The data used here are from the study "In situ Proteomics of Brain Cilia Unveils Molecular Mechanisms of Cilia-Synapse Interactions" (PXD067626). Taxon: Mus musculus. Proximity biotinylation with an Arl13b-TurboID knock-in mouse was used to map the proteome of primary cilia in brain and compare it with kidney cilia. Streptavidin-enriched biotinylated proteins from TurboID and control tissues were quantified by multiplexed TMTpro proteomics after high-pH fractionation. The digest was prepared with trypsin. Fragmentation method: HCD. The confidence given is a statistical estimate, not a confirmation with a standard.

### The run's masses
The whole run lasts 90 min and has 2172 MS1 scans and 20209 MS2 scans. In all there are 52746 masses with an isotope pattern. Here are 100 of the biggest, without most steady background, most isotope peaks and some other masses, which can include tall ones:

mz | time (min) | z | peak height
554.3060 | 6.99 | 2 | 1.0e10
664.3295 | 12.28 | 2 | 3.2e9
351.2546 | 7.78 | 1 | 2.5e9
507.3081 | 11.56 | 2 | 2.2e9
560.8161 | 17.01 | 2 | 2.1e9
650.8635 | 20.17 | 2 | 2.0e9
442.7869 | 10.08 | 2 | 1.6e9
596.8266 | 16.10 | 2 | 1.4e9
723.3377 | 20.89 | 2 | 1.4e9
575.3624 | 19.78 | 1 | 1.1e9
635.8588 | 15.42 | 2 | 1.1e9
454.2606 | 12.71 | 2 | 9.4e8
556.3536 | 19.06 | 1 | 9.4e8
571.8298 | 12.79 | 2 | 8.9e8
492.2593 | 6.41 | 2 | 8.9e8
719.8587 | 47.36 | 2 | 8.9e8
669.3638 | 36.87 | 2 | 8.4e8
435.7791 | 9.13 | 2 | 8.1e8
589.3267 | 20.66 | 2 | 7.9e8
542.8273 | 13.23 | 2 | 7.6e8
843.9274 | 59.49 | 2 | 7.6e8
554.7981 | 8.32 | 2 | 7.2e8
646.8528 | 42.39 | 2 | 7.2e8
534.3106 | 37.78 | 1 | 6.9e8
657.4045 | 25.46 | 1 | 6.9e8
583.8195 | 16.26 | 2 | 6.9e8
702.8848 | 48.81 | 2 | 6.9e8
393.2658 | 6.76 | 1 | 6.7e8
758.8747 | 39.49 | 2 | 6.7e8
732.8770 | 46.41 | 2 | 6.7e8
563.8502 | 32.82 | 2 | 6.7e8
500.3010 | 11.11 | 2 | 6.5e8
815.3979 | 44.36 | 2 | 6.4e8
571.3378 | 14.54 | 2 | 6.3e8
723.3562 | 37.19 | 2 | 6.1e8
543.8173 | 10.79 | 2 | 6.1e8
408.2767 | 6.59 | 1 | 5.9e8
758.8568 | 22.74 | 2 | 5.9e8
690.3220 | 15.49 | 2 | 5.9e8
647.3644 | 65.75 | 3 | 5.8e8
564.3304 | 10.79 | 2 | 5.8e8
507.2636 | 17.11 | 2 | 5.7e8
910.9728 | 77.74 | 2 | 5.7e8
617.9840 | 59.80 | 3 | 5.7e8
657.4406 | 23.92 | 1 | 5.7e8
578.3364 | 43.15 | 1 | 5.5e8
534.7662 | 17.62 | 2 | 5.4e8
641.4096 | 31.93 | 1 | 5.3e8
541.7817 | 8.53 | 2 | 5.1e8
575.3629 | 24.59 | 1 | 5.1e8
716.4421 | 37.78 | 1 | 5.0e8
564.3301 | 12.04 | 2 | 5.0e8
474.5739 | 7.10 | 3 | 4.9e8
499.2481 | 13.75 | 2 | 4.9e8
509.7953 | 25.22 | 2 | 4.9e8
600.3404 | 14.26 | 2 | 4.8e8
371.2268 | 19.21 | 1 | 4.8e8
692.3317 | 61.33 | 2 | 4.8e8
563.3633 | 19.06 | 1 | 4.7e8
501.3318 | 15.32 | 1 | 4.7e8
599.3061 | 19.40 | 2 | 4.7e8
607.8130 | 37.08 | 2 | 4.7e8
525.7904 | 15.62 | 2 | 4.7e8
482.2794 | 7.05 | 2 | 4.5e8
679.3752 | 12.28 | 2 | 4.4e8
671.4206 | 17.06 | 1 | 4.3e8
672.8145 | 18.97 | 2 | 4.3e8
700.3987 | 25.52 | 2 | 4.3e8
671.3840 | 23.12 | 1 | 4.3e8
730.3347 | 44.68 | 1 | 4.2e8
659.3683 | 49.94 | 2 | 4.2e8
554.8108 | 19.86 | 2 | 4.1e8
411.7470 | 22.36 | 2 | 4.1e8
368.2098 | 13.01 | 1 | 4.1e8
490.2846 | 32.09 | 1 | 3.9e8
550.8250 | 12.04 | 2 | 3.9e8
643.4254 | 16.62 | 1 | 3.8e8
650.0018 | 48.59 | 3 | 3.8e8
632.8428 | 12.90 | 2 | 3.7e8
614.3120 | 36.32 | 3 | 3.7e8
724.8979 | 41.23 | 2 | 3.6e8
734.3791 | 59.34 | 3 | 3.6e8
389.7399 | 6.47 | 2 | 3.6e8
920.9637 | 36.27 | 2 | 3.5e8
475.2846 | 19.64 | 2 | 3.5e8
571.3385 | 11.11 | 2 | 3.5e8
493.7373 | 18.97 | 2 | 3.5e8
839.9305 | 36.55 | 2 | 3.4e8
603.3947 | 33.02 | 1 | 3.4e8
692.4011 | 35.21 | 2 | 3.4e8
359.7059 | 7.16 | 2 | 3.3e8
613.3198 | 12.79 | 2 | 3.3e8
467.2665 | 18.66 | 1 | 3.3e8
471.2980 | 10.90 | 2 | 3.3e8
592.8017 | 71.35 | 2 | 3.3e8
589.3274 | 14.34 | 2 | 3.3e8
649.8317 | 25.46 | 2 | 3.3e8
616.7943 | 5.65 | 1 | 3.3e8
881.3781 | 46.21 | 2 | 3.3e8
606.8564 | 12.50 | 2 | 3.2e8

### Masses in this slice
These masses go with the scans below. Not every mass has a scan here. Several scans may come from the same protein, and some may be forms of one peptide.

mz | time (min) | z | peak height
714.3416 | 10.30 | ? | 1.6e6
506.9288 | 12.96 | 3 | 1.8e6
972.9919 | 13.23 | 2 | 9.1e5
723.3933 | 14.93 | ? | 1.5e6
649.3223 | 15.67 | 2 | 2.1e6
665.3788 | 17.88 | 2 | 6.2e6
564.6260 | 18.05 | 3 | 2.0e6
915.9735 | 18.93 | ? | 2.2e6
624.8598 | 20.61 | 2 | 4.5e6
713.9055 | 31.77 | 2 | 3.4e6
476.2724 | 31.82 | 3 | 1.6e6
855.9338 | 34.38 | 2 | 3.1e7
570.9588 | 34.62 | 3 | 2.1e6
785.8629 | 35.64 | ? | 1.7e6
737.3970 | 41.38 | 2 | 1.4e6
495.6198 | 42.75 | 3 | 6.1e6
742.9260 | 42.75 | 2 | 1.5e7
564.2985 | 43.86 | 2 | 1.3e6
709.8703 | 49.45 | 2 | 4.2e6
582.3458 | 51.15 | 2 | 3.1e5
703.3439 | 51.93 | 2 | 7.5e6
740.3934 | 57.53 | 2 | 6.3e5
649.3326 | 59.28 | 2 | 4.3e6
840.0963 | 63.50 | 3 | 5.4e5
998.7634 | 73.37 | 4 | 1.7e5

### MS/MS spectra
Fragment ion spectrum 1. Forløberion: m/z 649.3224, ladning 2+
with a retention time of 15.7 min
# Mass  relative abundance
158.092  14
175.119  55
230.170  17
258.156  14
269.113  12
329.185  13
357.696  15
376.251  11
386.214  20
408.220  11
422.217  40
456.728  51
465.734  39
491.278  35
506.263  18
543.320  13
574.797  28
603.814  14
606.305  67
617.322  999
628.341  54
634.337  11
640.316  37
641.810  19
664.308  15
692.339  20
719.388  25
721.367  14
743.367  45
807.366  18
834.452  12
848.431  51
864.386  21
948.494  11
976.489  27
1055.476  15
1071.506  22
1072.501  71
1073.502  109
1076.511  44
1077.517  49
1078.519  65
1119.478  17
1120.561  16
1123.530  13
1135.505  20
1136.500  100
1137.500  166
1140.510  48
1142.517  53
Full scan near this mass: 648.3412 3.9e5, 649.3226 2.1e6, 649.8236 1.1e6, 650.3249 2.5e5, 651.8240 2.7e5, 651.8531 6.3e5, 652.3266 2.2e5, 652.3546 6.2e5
Explained peaks: 175.12 y1 | 692.34 y5 | 807.37 y6 | 376.25 b1 | 491.28 b2 | 606.31 b3 | 719.39 b4 | 848.43 b5 | 976.49 b6 | 1123.53 b7 | 158.09 y1-NH3 | 258.16 y2-CH4SO | 386.21 y3-CH4SO | 628.34 y5-CH4SO | 743.37 y6-CH4SO | 948.49 a6 | 617.32 precursor-CH4SO(2+) | 640.32 precursor-H2O(2+)
Top candidate: [TMTpro]-ADDIEQM[Oxidation]R
Certainty: 90%
Lower-ranked matches: none found
From: TBC1 domain family member 9B (Tbc1d9b, Q5SVR0)

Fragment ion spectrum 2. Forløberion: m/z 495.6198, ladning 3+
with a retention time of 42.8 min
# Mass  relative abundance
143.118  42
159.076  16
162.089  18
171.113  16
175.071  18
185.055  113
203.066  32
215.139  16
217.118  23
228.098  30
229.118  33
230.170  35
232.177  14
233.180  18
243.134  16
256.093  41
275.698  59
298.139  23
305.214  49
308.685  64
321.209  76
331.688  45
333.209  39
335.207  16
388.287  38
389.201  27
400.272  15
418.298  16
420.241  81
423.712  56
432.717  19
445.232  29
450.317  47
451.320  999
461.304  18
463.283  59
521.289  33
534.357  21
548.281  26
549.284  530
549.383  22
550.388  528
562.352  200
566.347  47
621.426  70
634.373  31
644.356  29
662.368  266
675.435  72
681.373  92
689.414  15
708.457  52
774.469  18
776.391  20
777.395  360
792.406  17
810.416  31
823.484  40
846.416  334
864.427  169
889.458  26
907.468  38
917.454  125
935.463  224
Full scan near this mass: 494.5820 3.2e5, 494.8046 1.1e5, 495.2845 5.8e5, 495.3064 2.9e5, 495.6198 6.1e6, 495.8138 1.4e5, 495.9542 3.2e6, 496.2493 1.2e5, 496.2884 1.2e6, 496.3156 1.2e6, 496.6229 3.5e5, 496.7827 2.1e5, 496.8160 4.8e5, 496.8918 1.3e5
Explained peaks: 451.32 y1 | 550.39 y2 | 275.70 y2(2+) | 621.43 y3 | 708.46 y4 | 823.48 y5 | 420.24 b1 | 549.28 b2 | 662.37 b3 | 777.40 b4 | 864.43 b5 | 935.46 b6 | 644.36 b3-H2O | 846.42 b5-H2O | 917.45 b6-H2O | 521.29 a2 | 634.37 a3 | 907.47 a6 | 143.12 AV-CO internal | 159.08 SA internal | 171.11 AV internal | 175.07 DS-CO internal | 185.06 DS-H2O internal | 203.07 DS internal | 215.14 EI-CO internal | 229.12 ID internal | 243.13 EI internal | 305.21 intact tag
Top candidate: [TMTpro]-DEIDSAVK[TMTpro]
Certainty: 99%
Lower-ranked matches: none found
From: Tryptophan--tRNA ligase, cytoplasmic (Wars1, P32921)

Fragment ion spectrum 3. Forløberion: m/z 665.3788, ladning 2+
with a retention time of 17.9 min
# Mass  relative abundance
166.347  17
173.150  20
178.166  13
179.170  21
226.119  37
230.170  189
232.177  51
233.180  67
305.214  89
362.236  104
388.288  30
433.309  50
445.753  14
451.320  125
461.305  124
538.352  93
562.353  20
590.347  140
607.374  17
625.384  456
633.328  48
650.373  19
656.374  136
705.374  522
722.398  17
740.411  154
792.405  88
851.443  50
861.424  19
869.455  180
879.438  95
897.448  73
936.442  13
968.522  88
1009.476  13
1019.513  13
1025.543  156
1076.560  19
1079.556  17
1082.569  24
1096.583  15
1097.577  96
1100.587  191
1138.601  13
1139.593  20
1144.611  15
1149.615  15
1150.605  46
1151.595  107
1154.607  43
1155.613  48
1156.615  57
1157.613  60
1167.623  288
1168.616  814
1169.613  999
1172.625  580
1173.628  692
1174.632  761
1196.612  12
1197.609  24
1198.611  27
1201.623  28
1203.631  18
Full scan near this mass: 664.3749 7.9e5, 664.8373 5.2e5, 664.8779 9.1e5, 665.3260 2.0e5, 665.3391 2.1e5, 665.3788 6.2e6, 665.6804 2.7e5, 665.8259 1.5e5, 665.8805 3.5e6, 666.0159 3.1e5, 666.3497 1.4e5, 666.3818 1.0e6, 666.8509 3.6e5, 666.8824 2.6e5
Explained peaks: 451.32 y1 | 538.35 y2 | 625.38 y3 | 740.41 y4 | 869.46 y5 | 968.52 y6 | 362.24 b1 | 461.31 b2 | 590.35 b3 | 705.37 b4 | 792.41 b5 | 879.44 b6 | 607.37 y3-H2O | 722.40 y4-H2O | 851.44 y5-H2O | 861.42 b6-H2O | 433.31 a2 | 562.35 a3 | 656.37 precursor-H2O(2+) | 305.21 intact tag
Top candidate: [TMTpro]-GVEDSSK[TMTpro]
Certainty: 99%
Lower-ranked matches: none found
From: Proline-rich transmembrane protein 2 (Prrt2, E9PUL5)

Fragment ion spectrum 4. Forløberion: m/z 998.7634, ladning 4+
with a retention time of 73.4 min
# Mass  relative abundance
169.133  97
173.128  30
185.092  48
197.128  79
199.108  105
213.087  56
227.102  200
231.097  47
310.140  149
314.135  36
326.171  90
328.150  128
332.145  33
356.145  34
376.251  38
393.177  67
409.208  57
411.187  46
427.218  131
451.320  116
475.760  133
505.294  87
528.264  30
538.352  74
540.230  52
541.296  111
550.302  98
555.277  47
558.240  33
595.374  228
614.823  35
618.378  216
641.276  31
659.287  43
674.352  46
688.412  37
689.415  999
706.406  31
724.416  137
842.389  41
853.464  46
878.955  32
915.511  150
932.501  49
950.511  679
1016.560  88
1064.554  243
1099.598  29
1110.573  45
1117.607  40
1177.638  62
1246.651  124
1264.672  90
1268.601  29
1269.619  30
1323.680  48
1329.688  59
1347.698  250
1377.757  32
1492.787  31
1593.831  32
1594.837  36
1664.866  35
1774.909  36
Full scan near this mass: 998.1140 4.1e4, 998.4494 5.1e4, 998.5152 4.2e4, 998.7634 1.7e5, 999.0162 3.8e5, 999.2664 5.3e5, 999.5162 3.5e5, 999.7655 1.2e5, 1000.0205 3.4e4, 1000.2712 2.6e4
Explained peaks: 451.32 y1 | 538.35 y2 | 595.37 y3 | 724.42 y4 | 853.46 y5 | 950.51 y6 | 475.76 y6(2+) | 1064.55 y7 | 1177.64 y8 | 1264.67 y9 | 1377.76 y10 | 1492.79 y11 | 1593.83 y12 | 1664.87 y13 | 376.25 b1 | 505.29 b2 | 618.38 b3 | 689.42 b4 | 915.51 b6 | 1016.56 b7 | 1117.61 b8 | 1246.65 b9 | 1347.70 b10 | 706.41 y4-H2O | 932.50 y6-H2O | 1774.91 y14-H2O | 1099.60 b8-H2O | 1329.69 b10-H2O | 169.13 PV-CO internal | 197.13 PV internal | 199.11 TP internal | 213.09 ET-H2O internal | 227.10 PE internal | 231.10 ET internal | 310.14 PET-H2O internal | 314.14 ETT-H2O internal | 326.17 PVE internal | 328.15 PET internal | 332.15 ETT internal | 356.15 PEE internal | 427.22 ETPV internal | 555.28 PETVQ internal | 558.24 PETTE internal | 659.29 PETTET internal | 1594.84 y12 M+1
Top candidate: [TMTpro]-AELAPETTETPVETPETVQATDLSLNPEEGSK[TMTpro]
Certainty: 99%
Lower-ranked matches: none found
From: Proline-rich transmembrane protein 2 (Prrt2, E9PUL5)

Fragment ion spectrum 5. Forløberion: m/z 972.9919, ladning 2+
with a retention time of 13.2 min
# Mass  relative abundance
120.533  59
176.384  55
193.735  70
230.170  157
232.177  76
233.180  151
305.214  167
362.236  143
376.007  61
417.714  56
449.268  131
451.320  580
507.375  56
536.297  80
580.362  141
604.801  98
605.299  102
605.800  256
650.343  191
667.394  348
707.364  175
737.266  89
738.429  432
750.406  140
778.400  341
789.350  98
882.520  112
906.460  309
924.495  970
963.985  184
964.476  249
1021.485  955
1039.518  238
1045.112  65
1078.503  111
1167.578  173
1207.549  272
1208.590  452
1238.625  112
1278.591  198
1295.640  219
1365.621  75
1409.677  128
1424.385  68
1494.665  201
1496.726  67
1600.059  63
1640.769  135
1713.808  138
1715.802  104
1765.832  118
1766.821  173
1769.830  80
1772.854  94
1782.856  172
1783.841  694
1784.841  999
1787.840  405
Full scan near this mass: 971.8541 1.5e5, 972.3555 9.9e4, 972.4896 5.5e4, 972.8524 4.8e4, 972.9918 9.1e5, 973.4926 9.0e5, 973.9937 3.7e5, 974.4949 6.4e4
Explained peaks: 451.32 y1 | 580.36 y2 | 667.39 y3 | 738.43 y4 | 924.50 y6 | 1039.52 y7 | 1167.58 y8 | 1238.63 y9 | 1295.64 y10 | 1409.68 y11 | 1496.73 y12 | 362.24 b1 | 449.27 b2 | 536.30 b3 | 650.34 b4 | 707.36 b5 | 778.40 b6 | 906.46 b7 | 1021.49 b8 | 1078.50 b9 | 1207.55 b10 | 1278.59 b11 | 1365.62 b12 | 1494.67 b13 | 750.41 a6 | 963.99 precursor-H2O(2+) | 964.48 precursor-NH3(2+) | 305.21 intact tag
Top candidate: [TMTpro]-GSSNGAQDGEASEK[TMTpro]
Certainty: 99%
Lower-ranked matches: none found
From: RNA N(6)-adenosine-methyltransferase METTL16 (Mettl16, Q9CQG2)

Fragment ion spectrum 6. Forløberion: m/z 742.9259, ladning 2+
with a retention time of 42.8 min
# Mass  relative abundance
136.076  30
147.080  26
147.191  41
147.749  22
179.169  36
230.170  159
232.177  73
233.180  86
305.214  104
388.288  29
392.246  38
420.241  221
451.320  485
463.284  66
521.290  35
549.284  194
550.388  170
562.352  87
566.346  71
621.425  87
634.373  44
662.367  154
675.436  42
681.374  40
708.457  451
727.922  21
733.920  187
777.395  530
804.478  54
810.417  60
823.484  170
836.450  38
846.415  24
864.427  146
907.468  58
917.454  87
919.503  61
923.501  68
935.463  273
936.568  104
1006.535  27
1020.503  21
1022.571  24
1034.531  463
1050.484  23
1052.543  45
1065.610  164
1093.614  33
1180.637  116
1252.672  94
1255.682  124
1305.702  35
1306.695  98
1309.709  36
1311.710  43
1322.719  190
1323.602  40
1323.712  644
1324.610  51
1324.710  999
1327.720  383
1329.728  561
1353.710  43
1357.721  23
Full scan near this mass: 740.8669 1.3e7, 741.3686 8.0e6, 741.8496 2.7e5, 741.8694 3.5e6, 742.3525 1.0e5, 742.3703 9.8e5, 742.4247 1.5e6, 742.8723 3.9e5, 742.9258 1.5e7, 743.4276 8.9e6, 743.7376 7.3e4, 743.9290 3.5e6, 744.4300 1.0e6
The same neutral mass as scan 2, in a different charge state and at about the same time. The peaks in common include scan 2's b4, b5, b6, y1, y2, y3, y4 and y5.
Explained peaks: 451.32 y1 | 550.39 y2 | 621.43 y3 | 708.46 y4 | 823.48 y5 | 936.57 y6 | 1065.61 y7 | 420.24 b1 | 549.28 b2 | 662.37 b3 | 777.40 b4 | 864.43 b5 | 935.46 b6 | 1034.53 b7 | 846.42 b5-H2O | 917.45 b6-H2O | 392.25 a1 | 521.29 a2 | 634.37 a3 | 907.47 a6 | 1006.54 a7 | 733.92 precursor-H2O(2+) | 305.21 intact tag
Top candidate: [TMTpro]-DEIDSAVK[TMTpro]
Certainty: 99%
Lower-ranked matches: none found
From: Tryptophan--tRNA ligase, cytoplasmic (Wars1, P32921)

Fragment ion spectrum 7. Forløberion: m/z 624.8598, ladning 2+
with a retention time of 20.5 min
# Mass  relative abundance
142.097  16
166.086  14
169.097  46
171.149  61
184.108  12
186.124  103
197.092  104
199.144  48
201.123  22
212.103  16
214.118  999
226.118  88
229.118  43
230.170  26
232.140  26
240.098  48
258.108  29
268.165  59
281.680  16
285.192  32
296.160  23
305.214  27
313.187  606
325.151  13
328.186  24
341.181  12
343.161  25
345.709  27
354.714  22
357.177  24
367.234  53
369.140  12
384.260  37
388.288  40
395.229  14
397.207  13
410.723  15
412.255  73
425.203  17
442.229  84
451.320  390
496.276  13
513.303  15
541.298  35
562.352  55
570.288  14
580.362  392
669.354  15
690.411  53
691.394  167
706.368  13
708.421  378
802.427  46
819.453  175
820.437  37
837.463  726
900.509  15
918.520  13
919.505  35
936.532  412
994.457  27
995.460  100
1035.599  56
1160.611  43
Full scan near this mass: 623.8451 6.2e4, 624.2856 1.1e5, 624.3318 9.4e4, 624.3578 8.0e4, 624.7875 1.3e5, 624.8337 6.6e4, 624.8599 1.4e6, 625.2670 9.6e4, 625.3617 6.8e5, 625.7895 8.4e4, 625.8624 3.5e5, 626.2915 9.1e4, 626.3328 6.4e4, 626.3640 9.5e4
Explained peaks: 451.32 y1 | 580.36 y2 | 708.42 y3 | 837.46 y4 | 936.53 y5 | 1035.60 y6 | 214.12 b2 | 313.19 b3 | 412.26 b4 | 541.30 b5 | 669.35 b6 | 562.35 y2-H2O | 690.41 y3-H2O | 691.39 y3-NH3 | 819.45 y4-H2O | 820.44 y4-NH3 | 410.72 y4-NH3(2+) | 918.52 y5-H2O | 919.51 y5-NH3 | 197.09 b2-NH3 | 296.16 b3-NH3 | 395.23 b4-NH3 | 186.12 a2 | 285.19 a3 | 384.26 a4 | 513.30 a5 | 171.15 VV-CO internal | 199.14 VV internal | 201.12 VE-CO internal | 229.12 VE internal | 240.10 EQ-H2O internal | 258.11 EQ internal | 328.19 VVE internal | 357.18 VEQ internal | 442.23 NVVE internal | 305.21 intact tag
Top candidate: VNVVEQEK[TMTpro]
Certainty: 99%
Lower-ranked matches: none found
From: Alpha-enolase (Eno1, P17182)

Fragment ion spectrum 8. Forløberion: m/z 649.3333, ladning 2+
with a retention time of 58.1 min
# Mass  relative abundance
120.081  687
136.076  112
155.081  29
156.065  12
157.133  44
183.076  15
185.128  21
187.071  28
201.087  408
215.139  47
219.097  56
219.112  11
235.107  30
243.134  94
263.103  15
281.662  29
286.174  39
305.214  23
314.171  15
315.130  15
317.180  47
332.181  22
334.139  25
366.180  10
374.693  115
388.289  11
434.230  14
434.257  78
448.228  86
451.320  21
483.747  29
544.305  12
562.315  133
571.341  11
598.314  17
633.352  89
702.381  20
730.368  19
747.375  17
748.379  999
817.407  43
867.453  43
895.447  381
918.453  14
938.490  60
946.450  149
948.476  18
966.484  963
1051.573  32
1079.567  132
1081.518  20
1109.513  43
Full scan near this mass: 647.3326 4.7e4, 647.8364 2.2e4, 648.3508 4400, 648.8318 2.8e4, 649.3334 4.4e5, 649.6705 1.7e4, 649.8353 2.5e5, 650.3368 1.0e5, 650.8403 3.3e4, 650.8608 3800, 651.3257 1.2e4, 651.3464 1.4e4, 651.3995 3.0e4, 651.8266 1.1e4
Explained peaks: 219.10 y2 | 332.18 y3 | 434.26 b1 | 562.32 b2 | 633.35 b3 | 748.38 b4 | 895.45 b5 | 966.48 b6 | 1079.57 b7 | 201.09 y2-H2O | 314.17 y3-H2O | 544.31 b2-H2O | 730.37 b4-H2O | 948.48 b6-H2O | 867.45 a5 | 938.49 a6 | 1051.57 a7 | 157.13 AI-CO internal | 185.13 AI internal | 187.07 AD internal | 215.14 IE-CO internal | 219.11 FA internal | 235.11 DF-CO internal | 243.13 IE internal | 263.10 DF internal | 315.13 QAD internal | 334.14 ADF internal | 120.08 Imm-F | 305.21 intact tag
Top candidate: [TMTpro]-EQADFAIEA
Certainty: 50%
Lower-ranked matches: [TMTpro]-EQADFALEA (confidence 50%)
From: Myosin-9 (Myh9, Q8VDD5) (or a close relative)

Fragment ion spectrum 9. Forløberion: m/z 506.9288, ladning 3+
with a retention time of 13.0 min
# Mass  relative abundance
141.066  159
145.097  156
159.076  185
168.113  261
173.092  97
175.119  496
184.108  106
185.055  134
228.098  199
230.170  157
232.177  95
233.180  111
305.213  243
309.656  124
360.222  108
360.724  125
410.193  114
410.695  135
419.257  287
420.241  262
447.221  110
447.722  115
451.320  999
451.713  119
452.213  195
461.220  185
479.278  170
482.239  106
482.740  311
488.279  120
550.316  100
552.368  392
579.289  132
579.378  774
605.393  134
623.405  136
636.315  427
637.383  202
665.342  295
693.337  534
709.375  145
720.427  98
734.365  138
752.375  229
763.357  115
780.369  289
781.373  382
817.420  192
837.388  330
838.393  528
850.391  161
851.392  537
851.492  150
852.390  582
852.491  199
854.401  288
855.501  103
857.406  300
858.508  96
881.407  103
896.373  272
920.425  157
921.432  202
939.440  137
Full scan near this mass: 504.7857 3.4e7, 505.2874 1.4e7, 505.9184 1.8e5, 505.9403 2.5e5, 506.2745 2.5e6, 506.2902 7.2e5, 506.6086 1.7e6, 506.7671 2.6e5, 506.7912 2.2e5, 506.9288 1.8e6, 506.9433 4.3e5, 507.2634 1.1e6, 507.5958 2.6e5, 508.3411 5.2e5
Explained peaks: 451.32 y1 | 552.37 y2 | 623.41 y3 | 419.26 b1 | 579.29 b2 | 896.37 b5 | 605.39 y3-H2O | 720.43 y4-H2O | 305.21 intact tag
Top candidate: [TMTpro]-NC[Carbamidomethyl]DSDATK[TMTpro]
Certainty: 98%
Lower-ranked matches: none found
From: Tryptophan--tRNA ligase, cytoplasmic (Wars1, P32921)

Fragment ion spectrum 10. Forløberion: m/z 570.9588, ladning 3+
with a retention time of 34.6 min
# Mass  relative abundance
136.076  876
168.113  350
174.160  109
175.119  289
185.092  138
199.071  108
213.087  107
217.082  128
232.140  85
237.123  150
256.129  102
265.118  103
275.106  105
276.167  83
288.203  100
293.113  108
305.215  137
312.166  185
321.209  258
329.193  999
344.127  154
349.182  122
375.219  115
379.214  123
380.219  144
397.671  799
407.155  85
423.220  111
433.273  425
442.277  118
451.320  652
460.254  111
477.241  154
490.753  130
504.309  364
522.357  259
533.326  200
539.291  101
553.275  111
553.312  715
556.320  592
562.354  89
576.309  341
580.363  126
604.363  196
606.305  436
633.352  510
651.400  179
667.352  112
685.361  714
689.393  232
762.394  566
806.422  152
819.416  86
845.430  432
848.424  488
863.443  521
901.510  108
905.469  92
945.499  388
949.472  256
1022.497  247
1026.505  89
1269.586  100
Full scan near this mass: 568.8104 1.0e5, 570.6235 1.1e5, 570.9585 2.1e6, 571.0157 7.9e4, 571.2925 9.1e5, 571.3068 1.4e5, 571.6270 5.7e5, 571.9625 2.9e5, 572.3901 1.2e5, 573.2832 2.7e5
Explained peaks: 175.12 y1 | 232.14 y2 | 329.19 y3 | 442.28 y4 | 556.32 y5 | 685.36 y6 | 848.42 y7 | 949.47 y8 | 433.27 b1 | 504.31 b2 | 633.35 b3 | 762.39 b4 | 863.44 b5 | 1026.51 b6 | 1269.59 b8 | 312.17 y3-NH3 | 539.29 y5-NH3 | 667.35 y6-H2O | 845.43 b5-H2O | 237.12 TY-CO internal | 265.12 TY internal | 293.11 YE internal | 407.16 YEN internal | 136.08 Imm-Y | 305.22 intact tag
Top candidate: [TMTpro]-QAEETYENIPGR
Certainty: 99%
Lower-ranked matches: none found
From: Importin-5 (Ipo5, Q8BKC5)

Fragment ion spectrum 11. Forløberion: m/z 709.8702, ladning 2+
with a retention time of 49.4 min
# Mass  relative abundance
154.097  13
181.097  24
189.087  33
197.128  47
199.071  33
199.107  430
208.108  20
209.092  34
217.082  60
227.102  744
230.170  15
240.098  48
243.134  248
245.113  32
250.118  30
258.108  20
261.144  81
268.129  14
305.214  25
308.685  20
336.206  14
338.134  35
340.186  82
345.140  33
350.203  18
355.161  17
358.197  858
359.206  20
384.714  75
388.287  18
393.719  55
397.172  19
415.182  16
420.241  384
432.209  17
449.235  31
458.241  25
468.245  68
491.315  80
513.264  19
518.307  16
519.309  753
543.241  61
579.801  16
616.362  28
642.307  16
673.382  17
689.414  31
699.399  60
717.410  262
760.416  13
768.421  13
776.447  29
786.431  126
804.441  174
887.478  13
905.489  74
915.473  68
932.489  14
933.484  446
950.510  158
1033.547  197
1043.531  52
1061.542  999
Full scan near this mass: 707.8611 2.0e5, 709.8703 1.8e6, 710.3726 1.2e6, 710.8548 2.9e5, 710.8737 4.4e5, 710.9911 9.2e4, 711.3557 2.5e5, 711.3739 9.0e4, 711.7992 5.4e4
Explained peaks: 261.14 y2 | 358.20 y3 | 420.24 b1 | 519.31 b2 | 616.36 b3 | 717.41 b4 | 804.44 b5 | 933.48 b6 | 1061.54 b7 | 243.13 y2-H2O | 340.19 y3-H2O | 468.25 y4-H2O | 699.40 b4-H2O | 786.43 b5-H2O | 915.47 b6-H2O | 1043.53 b7-H2O | 491.32 a2 | 689.41 a4 | 776.45 a5 | 905.49 a6 | 1033.55 a7 | 181.10 PT-H2O internal | 189.09 TS internal | 197.13 VP internal | 199.07 SE-H2O internal | 199.11 PT internal | 209.09 PE-H2O internal | 217.08 SE internal | 227.10 PE internal | 240.10 EQ-H2O internal | 258.11 EQ internal | 345.14 SEQ internal | 355.16 EQP internal | 415.18 PTSE internal | 543.24 PTSEQ internal | 305.21 intact tag
Top candidate: [TMTpro]-DVPTSEQPEL
Certainty: 99%
Lower-ranked matches: none found
From: Serine/threonine-protein phosphatase 2A 56 kDa regulatory subunit epsilon isoform (Ppp2r5e, Q61151)

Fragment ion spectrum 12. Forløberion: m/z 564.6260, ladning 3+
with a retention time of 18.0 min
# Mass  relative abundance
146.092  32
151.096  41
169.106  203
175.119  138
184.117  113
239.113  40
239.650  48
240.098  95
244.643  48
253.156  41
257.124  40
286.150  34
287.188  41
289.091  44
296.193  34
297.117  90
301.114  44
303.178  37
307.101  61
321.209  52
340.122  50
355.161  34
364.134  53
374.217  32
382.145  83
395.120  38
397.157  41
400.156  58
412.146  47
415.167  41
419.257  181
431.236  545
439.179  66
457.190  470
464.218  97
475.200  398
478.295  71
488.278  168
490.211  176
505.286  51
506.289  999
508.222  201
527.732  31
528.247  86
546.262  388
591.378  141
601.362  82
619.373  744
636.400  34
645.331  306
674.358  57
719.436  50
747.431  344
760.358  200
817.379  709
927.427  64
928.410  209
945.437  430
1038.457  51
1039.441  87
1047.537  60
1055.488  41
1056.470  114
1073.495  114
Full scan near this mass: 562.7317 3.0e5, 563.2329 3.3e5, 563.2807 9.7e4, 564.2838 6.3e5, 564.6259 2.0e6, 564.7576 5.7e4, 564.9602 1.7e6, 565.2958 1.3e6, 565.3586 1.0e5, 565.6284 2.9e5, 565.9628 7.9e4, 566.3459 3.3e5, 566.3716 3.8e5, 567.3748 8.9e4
Explained peaks: 175.12 y1 | 303.18 y2 | 374.22 y3 | 431.24 y4 | 546.26 y5 | 645.33 y6 | 760.36 y7 | 817.38 y8 | 945.44 y9 | 1073.50 y10 | 419.26 b1 | 506.29 b2 | 619.37 b3 | 747.43 b4 | 1047.54 b7 | 286.15 y2-NH3 | 528.25 y5-H2O | 927.43 y9-H2O | 928.41 y9-NH3 | 464.22 y9-H2O(2+) | 1055.49 y10-H2O | 1056.47 y10-NH3 | 488.28 b2-H2O | 601.36 b3-H2O | 478.30 a2 | 591.38 a3 | 719.44 a4 | 257.12 QQ internal | 301.11 QGD internal
Top candidate: [TMTpro]-NSLQQGDVDGAQR
Certainty: 99%
Lower-ranked matches: none found
From: Proline-rich transmembrane protein 2 (Prrt2, E9PUL5)

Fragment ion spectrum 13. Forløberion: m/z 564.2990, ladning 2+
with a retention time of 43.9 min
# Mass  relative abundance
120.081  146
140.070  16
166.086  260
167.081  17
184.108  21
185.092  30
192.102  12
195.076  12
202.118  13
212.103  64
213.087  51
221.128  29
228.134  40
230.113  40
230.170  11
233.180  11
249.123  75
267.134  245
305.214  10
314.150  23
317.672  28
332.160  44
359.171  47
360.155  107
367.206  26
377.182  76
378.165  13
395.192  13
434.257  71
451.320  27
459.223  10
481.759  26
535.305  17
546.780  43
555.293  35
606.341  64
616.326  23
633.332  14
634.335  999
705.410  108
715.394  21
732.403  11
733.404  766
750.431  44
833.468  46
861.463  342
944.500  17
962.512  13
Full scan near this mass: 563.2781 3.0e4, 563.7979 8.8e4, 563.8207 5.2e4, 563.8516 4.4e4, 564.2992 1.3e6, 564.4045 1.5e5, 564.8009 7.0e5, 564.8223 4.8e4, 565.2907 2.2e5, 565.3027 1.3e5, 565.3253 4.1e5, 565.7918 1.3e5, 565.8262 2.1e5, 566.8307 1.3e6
Explained peaks: 166.09 y1 | 267.13 y2 | 395.19 y3 | 434.26 b1 | 634.34 b3 | 733.40 b4 | 861.46 b5 | 962.51 b6 | 249.12 y2-H2O | 377.18 y3-H2O | 378.17 y3-NH3 | 616.33 b3-H2O | 715.39 b4-H2O | 944.50 b6-H2O | 535.31 a2 | 606.34 a3 | 705.41 a4 | 833.47 a5 | 555.29 precursor-H2O(2+) | 202.12 QT-CO internal | 212.10 QT-H2O internal | 228.13 VQ internal | 230.11 QT internal | 120.08 Imm-F | 305.21 intact tag
Top candidate: [TMTpro]-EEAVQTF
Certainty: 98%
Lower-ranked matches: none found
From: Importin-5 (Ipo5, Q8BKC5)

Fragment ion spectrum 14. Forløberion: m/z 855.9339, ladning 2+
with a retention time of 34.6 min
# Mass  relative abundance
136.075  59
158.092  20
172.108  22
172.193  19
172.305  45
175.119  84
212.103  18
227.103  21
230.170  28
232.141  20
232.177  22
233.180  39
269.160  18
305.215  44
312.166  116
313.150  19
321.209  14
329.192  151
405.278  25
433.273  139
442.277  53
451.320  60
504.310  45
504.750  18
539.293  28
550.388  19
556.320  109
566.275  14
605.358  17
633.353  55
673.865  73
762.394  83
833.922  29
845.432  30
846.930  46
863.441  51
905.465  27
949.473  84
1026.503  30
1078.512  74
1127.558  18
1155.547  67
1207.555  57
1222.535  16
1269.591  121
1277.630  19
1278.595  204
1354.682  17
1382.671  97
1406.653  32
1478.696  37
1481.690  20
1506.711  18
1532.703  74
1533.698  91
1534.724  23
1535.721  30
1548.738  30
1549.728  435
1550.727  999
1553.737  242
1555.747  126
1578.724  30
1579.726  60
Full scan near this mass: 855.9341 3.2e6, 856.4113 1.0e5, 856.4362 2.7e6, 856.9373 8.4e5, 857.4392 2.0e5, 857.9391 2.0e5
Same neutral mass as scan 10, in a different charge state and at about the same time. Shared peaks include scan 10's b6, b8, y1, y2, y3, y4, y5 and y8.
Explained peaks: 175.12 y1 | 232.14 y2 | 329.19 y3 | 442.28 y4 | 556.32 y5 | 949.47 y8 | 1078.51 y9 | 1207.56 y10 | 1278.60 y11 | 433.27 b1 | 504.31 b2 | 633.35 b3 | 762.39 b4 | 863.44 b5 | 1026.50 b6 | 1155.55 b7 | 1269.59 b8 | 1382.67 b9 | 158.09 y1-NH3 | 312.17 y3-NH3 | 539.29 y5-NH3 | 845.43 b5-H2O | 405.28 a1 | 605.36 a3 | 1127.56 a7 | 1354.68 a9 | 846.93 precursor-H2O(2+) | 136.08 Imm-Y | 305.22 intact tag
Top candidate: [TMTpro]-QAEETYENIPGR
Certainty: 99%
Lower-ranked matches: none found
From: Importin-5 (Ipo5, Q8BKC5)

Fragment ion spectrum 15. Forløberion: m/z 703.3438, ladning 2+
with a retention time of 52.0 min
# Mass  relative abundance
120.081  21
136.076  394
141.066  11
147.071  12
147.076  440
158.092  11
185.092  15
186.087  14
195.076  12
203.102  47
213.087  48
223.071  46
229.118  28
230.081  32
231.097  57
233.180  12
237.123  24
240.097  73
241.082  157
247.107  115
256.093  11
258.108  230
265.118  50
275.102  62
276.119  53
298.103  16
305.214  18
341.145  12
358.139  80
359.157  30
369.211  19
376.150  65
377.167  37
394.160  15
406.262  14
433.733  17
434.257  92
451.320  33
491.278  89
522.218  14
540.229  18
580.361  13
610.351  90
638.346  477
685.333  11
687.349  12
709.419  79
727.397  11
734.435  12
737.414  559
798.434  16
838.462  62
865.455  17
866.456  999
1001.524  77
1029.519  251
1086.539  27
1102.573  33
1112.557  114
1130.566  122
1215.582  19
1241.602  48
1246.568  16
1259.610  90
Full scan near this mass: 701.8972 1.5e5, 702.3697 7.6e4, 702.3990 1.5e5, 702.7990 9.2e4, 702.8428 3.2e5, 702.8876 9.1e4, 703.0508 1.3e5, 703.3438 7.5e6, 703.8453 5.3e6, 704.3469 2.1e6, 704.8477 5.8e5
Explained peaks: 147.08 y1 | 276.12 y2 | 377.17 y3 | 540.23 y4 | 434.26 b1 | 491.28 b2 | 638.35 b3 | 737.41 b4 | 866.46 b5 | 1029.52 b6 | 1130.57 b7 | 1259.61 b8 | 258.11 y2-H2O | 359.16 y3-H2O | 522.22 y4-H2O | 1112.56 b7-H2O | 1241.60 b8-H2O | 406.26 a1 | 610.35 a3 | 709.42 a4 | 838.46 a5 | 1001.52 a6 | 1102.57 a7 | 203.10 TE-CO internal | 213.09 TE-H2O internal | 229.12 VE internal | 231.10 TE internal | 237.12 YT-CO internal | 247.11 YT-H2O internal | 265.12 YT internal | 376.15 EYT-H2O internal | 394.16 EYT internal | 120.08 Imm-F | 136.08 Imm-Y | 305.21 intact tag
Top candidate: [TMTpro]-EGFVEYTEQ
Certainty: 99%
Lower-ranked matches: none found
From: Importin-5 (Ipo5, Q8BKC5) (or a close relative)

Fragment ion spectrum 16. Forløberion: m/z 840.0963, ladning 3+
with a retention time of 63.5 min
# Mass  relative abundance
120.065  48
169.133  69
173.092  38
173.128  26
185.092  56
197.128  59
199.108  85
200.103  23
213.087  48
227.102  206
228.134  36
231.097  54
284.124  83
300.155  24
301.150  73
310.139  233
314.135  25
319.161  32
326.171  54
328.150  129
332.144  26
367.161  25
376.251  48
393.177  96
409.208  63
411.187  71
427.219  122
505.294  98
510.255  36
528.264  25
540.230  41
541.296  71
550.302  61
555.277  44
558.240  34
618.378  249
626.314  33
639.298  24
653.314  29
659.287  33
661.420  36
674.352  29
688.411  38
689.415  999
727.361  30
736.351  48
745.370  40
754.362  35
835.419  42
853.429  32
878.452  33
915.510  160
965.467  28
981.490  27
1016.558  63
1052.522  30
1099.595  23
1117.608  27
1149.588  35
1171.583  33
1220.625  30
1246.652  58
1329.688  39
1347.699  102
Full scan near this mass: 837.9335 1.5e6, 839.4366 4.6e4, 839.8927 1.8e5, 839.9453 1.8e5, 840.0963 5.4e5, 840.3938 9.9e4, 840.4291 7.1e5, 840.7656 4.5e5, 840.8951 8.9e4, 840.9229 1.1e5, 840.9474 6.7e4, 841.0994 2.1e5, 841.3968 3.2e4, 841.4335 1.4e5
Compared with scan 4, this peptide measures about 1473.76 Da lighter. Recurring here: that scan's b2, b3, b4, b6, b7, b8, b9 and b10.
Explained peaks: 120.07 y1 | 319.16 y3 | 745.37 y7 | 1171.58 y11 | 376.25 b1 | 505.29 b2 | 618.38 b3 | 689.42 b4 | 915.51 b6 | 1016.56 b7 | 1117.61 b8 | 1246.65 b9 | 1347.70 b10 | 173.09 y2-H2O | 301.15 y3-H2O | 727.36 y7-H2O | 1099.60 b8-H2O | 1329.69 b10-H2O | 661.42 a4 | 169.13 PV-CO internal | 197.13 PV internal | 199.11 TP internal | 200.10 QA internal | 213.09 ET-H2O internal | 227.10 PE internal | 228.13 VQ internal | 231.10 ET internal | 310.14 PET-H2O internal | 314.14 ETT-H2O internal | 326.17 PVE internal | 328.15 PET internal | 332.14 ETT internal | 427.22 ETPV internal | 555.28 PETVQ internal | 558.24 PETTE internal | 626.31 PETVQA internal | 653.31 PVETPE internal | 659.29 PETTET internal
Top candidate: [TMTpro]-AELAPETTETPVETPETVQAT
Certainty: 99%
Lower-ranked matches: none found
From: Proline-rich transmembrane protein 2 (Prrt2, E9PUL5)

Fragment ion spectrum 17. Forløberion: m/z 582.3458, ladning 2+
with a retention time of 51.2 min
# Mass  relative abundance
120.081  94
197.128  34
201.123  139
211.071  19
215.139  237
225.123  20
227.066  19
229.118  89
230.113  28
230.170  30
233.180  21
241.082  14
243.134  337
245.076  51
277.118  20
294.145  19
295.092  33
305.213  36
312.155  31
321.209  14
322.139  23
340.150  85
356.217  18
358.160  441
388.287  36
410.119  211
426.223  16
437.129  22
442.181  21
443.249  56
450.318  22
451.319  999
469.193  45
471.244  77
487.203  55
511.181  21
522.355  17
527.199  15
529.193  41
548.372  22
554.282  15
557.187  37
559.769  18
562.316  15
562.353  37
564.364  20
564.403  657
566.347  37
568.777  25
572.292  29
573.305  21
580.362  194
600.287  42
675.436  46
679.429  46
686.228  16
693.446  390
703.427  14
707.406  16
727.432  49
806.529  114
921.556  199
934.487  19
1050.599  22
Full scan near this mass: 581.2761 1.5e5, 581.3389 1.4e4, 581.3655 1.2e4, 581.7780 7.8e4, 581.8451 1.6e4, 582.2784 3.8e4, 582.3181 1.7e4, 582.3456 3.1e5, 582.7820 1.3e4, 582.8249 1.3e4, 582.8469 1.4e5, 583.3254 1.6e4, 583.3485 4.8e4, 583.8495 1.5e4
Explained peaks: 451.32 y1 | 564.40 y2 | 693.45 y3 | 806.53 y4 | 921.56 y5 | 1050.60 y6 | 243.13 b2 | 358.16 b3 | 471.24 b4 | 600.29 b5 | 675.44 y3-H2O | 225.12 b2-H2O | 340.15 b3-H2O | 215.14 a2 | 443.25 a4 | 572.29 a5 | 201.12 DL-CO internal | 227.07 ED-H2O internal | 229.12 DL internal | 245.08 ED internal | 356.22 LEL internal | 487.20 EDLE internal | 305.21 intact tag
Top candidate: LEDLELK[TMTpro]
Certainty: 98%
Lower-ranked matches: none found
From: Serine/threonine-protein phosphatase 2A 56 kDa regulatory subunit epsilon isoform (Ppp2r5e, Q61151) (or a close relative)

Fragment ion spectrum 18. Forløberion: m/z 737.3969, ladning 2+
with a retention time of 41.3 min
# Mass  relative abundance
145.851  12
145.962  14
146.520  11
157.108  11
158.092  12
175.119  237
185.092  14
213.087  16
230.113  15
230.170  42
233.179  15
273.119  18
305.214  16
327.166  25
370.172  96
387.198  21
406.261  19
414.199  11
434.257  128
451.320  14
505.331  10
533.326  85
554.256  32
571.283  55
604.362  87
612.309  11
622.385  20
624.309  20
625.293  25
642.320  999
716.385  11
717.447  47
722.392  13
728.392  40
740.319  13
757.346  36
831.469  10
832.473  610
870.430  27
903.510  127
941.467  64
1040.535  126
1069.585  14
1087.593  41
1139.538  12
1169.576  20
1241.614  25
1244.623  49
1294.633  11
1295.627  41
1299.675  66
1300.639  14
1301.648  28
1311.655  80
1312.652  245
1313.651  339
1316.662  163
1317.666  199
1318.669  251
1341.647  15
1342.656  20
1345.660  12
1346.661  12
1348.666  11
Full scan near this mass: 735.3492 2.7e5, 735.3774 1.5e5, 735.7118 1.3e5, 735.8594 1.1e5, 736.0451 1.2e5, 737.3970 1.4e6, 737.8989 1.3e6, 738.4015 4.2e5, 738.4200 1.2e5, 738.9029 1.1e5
Explained peaks: 175.12 y1 | 387.20 y3 | 571.28 y5 | 642.32 y6 | 757.35 y7 | 870.43 y8 | 941.47 y9 | 1040.54 y10 | 434.26 b1 | 533.33 b2 | 604.36 b3 | 717.45 b4 | 832.47 b5 | 903.51 b6 | 1087.59 b8 | 1299.68 b10 | 157.11 y1-H2O | 158.09 y1-NH3 | 273.12 y2-NH3 | 370.17 y3-NH3 | 554.26 y5-NH3 | 624.31 y6-H2O | 625.29 y6-NH3 | 740.32 y7-NH3 | 1069.59 b8-H2O | 406.26 a1 | 505.33 a2 | 728.39 precursor-H2O(2+) | 185.09 PS internal | 213.09 PD internal | 305.21 intact tag
Top candidate: [TMTpro]-EVALDAPSPDR
Certainty: 99%
Lower-ranked matches: none found
From: Complex I intermediate-associated protein 30, mitochondrial (Ndufaf1, Q9CWX2)

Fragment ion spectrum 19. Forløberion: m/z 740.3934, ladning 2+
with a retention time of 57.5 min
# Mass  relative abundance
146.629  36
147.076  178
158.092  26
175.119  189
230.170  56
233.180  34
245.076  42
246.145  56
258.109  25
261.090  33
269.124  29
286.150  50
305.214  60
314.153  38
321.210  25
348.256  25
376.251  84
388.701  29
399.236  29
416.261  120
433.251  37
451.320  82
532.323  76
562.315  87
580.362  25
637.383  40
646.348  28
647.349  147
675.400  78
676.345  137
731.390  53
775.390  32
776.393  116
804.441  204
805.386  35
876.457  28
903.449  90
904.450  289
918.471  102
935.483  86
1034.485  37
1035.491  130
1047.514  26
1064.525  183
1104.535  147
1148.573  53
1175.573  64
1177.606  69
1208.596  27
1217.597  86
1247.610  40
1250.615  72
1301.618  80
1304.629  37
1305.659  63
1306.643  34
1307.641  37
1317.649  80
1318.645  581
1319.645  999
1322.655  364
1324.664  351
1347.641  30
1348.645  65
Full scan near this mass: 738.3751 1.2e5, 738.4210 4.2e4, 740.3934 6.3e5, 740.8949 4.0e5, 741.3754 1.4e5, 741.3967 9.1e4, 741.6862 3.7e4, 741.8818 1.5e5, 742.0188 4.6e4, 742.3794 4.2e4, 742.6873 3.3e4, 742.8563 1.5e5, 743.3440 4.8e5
Explained peaks: 175.12 y1 | 416.26 y3 | 676.35 y5 | 805.39 y6 | 918.47 y7 | 1047.51 y8 | 1104.54 y9 | 376.25 b1 | 562.32 b3 | 675.40 b4 | 804.44 b5 | 935.48 b6 | 1064.53 b7 | 1177.61 b8 | 1305.66 b9 | 158.09 y1-NH3 | 286.15 y2-NH3 | 399.24 y3-NH3 | 348.26 a1 | 731.39 precursor-H2O(2+) | 305.21 intact tag
Top candidate: [TMTpro]-AGEIEMELQR
Certainty: 99%
Lower-ranked matches: none found
From: Alanine aminotransferase 2 (Gpt2, Q8BGT5)

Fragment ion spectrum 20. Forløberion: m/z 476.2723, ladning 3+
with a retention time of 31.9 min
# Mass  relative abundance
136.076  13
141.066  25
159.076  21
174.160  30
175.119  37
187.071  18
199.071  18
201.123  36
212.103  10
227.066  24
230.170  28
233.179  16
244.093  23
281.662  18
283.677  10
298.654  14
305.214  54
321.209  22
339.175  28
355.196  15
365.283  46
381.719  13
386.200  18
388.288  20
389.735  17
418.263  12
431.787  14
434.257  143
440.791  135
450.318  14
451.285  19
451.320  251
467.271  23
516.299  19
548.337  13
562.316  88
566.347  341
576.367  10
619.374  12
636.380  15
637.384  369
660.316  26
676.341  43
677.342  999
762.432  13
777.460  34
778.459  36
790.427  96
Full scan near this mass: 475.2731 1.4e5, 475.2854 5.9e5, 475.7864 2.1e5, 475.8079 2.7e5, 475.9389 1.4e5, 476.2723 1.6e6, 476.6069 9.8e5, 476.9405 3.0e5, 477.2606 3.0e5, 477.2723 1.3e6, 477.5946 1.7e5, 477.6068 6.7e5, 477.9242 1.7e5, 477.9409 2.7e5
Explained peaks: 451.32 y1 | 566.35 y2 | 283.68 y2(2+) | 637.38 y3 | 434.26 b1 | 562.32 b2 | 677.34 b3 | 790.43 b4 | 548.34 y2-H2O | 619.37 y3-H2O | 660.32 b3-NH3 | 762.43 a4 | 159.08 AD-CO internal | 187.07 AD internal | 244.09 QD internal | 305.21 intact tag
Top candidate: [TMTpro]-EQDIADK[TMTpro]
Certainty: 99%
Lower-ranked matches: none found
From: Solute carrier family 12 member 2 (Slc12a2, P55012)

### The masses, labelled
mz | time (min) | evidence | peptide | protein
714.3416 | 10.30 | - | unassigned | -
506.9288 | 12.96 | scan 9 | [TMTpro]-NC[Carbamidomethyl]DSDATK[TMTpro] | Wars1
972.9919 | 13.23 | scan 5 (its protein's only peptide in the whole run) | [TMTpro]-GSSNGAQDGEASEK[TMTpro] | Mettl16 (rests on one peptide)
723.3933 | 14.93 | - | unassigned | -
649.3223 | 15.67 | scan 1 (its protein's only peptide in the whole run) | [TMTpro]-ADDIEQM[Oxidation]R | Tbc1d9b (rests on one peptide)
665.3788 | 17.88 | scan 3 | [TMTpro]-GVEDSSK[TMTpro] | Prrt2
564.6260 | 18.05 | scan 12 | [TMTpro]-NSLQQGDVDGAQR | Prrt2
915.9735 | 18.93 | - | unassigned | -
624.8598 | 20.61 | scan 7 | VNVVEQEK[TMTpro] | Eno1
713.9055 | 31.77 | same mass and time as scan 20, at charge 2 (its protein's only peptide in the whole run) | [TMTpro]-EQDIADK[TMTpro] | Slc12a2 (rests on one peptide)
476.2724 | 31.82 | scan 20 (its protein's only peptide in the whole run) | [TMTpro]-EQDIADK[TMTpro] | Slc12a2 (rests on one peptide)
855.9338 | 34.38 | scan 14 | [TMTpro]-QAEETYENIPGR | Ipo5
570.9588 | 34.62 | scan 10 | [TMTpro]-QAEETYENIPGR | Ipo5
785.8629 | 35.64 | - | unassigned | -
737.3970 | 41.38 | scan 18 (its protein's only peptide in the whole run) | [TMTpro]-EVALDAPSPDR | Ndufaf1 (rests on one peptide)
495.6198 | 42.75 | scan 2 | [TMTpro]-DEIDSAVK[TMTpro] | Wars1
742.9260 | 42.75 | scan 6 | [TMTpro]-DEIDSAVK[TMTpro] | Wars1
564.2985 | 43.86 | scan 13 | [TMTpro]-EEAVQTF | Ipo5
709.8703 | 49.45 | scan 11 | [TMTpro]-DVPTSEQPEL | Ppp2r5e
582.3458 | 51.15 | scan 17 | LEDLELK[TMTpro] | Ppp2r5e (or a close relative)
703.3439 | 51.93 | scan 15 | [TMTpro]-EGFVEYTEQ | Ipo5 (or a close relative)
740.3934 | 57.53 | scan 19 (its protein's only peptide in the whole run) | [TMTpro]-AGEIEMELQR | Gpt2 (rests on one peptide)
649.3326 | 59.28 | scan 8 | [TMTpro]-EQADFAIEA (I or L uncertain) | Myh9 (or a close relative)
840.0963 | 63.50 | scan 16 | [TMTpro]-AELAPETTETPVETPETVQAT | Prrt2
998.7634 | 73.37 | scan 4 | [TMTpro]-AELAPETTETPVETPETVQATDLSLNPEEGSK[TMTpro] | Prrt2

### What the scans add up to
- Scans 2, 6 and 9: 2 peptides of Tryptophan--tRNA ligase, cytoplasmic (Wars1, P32921). These scans cover residues 38-45 and 76-83 of its 481 residues.
- Scans 3, 4, 12 and 16: 4 peptides of Proline-rich transmembrane protein 2 (Prrt2, E9PUL5). These scans cover residues 13-19, 65-96 and 302-314 of its 346 residues.
- Scans 10, 13, 14 and 15: 3 peptides of Importin-5 (Ipo5, Q8BKC5). These scans cover residues 28-39, 694-702 and 1007-1013 of its 1097 residues. 1 of the peptides could also come from a close relative.
- Scans 11 and 17: 2 peptides of Serine/threonine-protein phosphatase 2A 56 kDa regulatory subunit epsilon isoform (Ppp2r5e, Q61151). These scans cover residues 53-62 and 450-456 of its 467 residues. 1 of the peptides could also come from a close relative.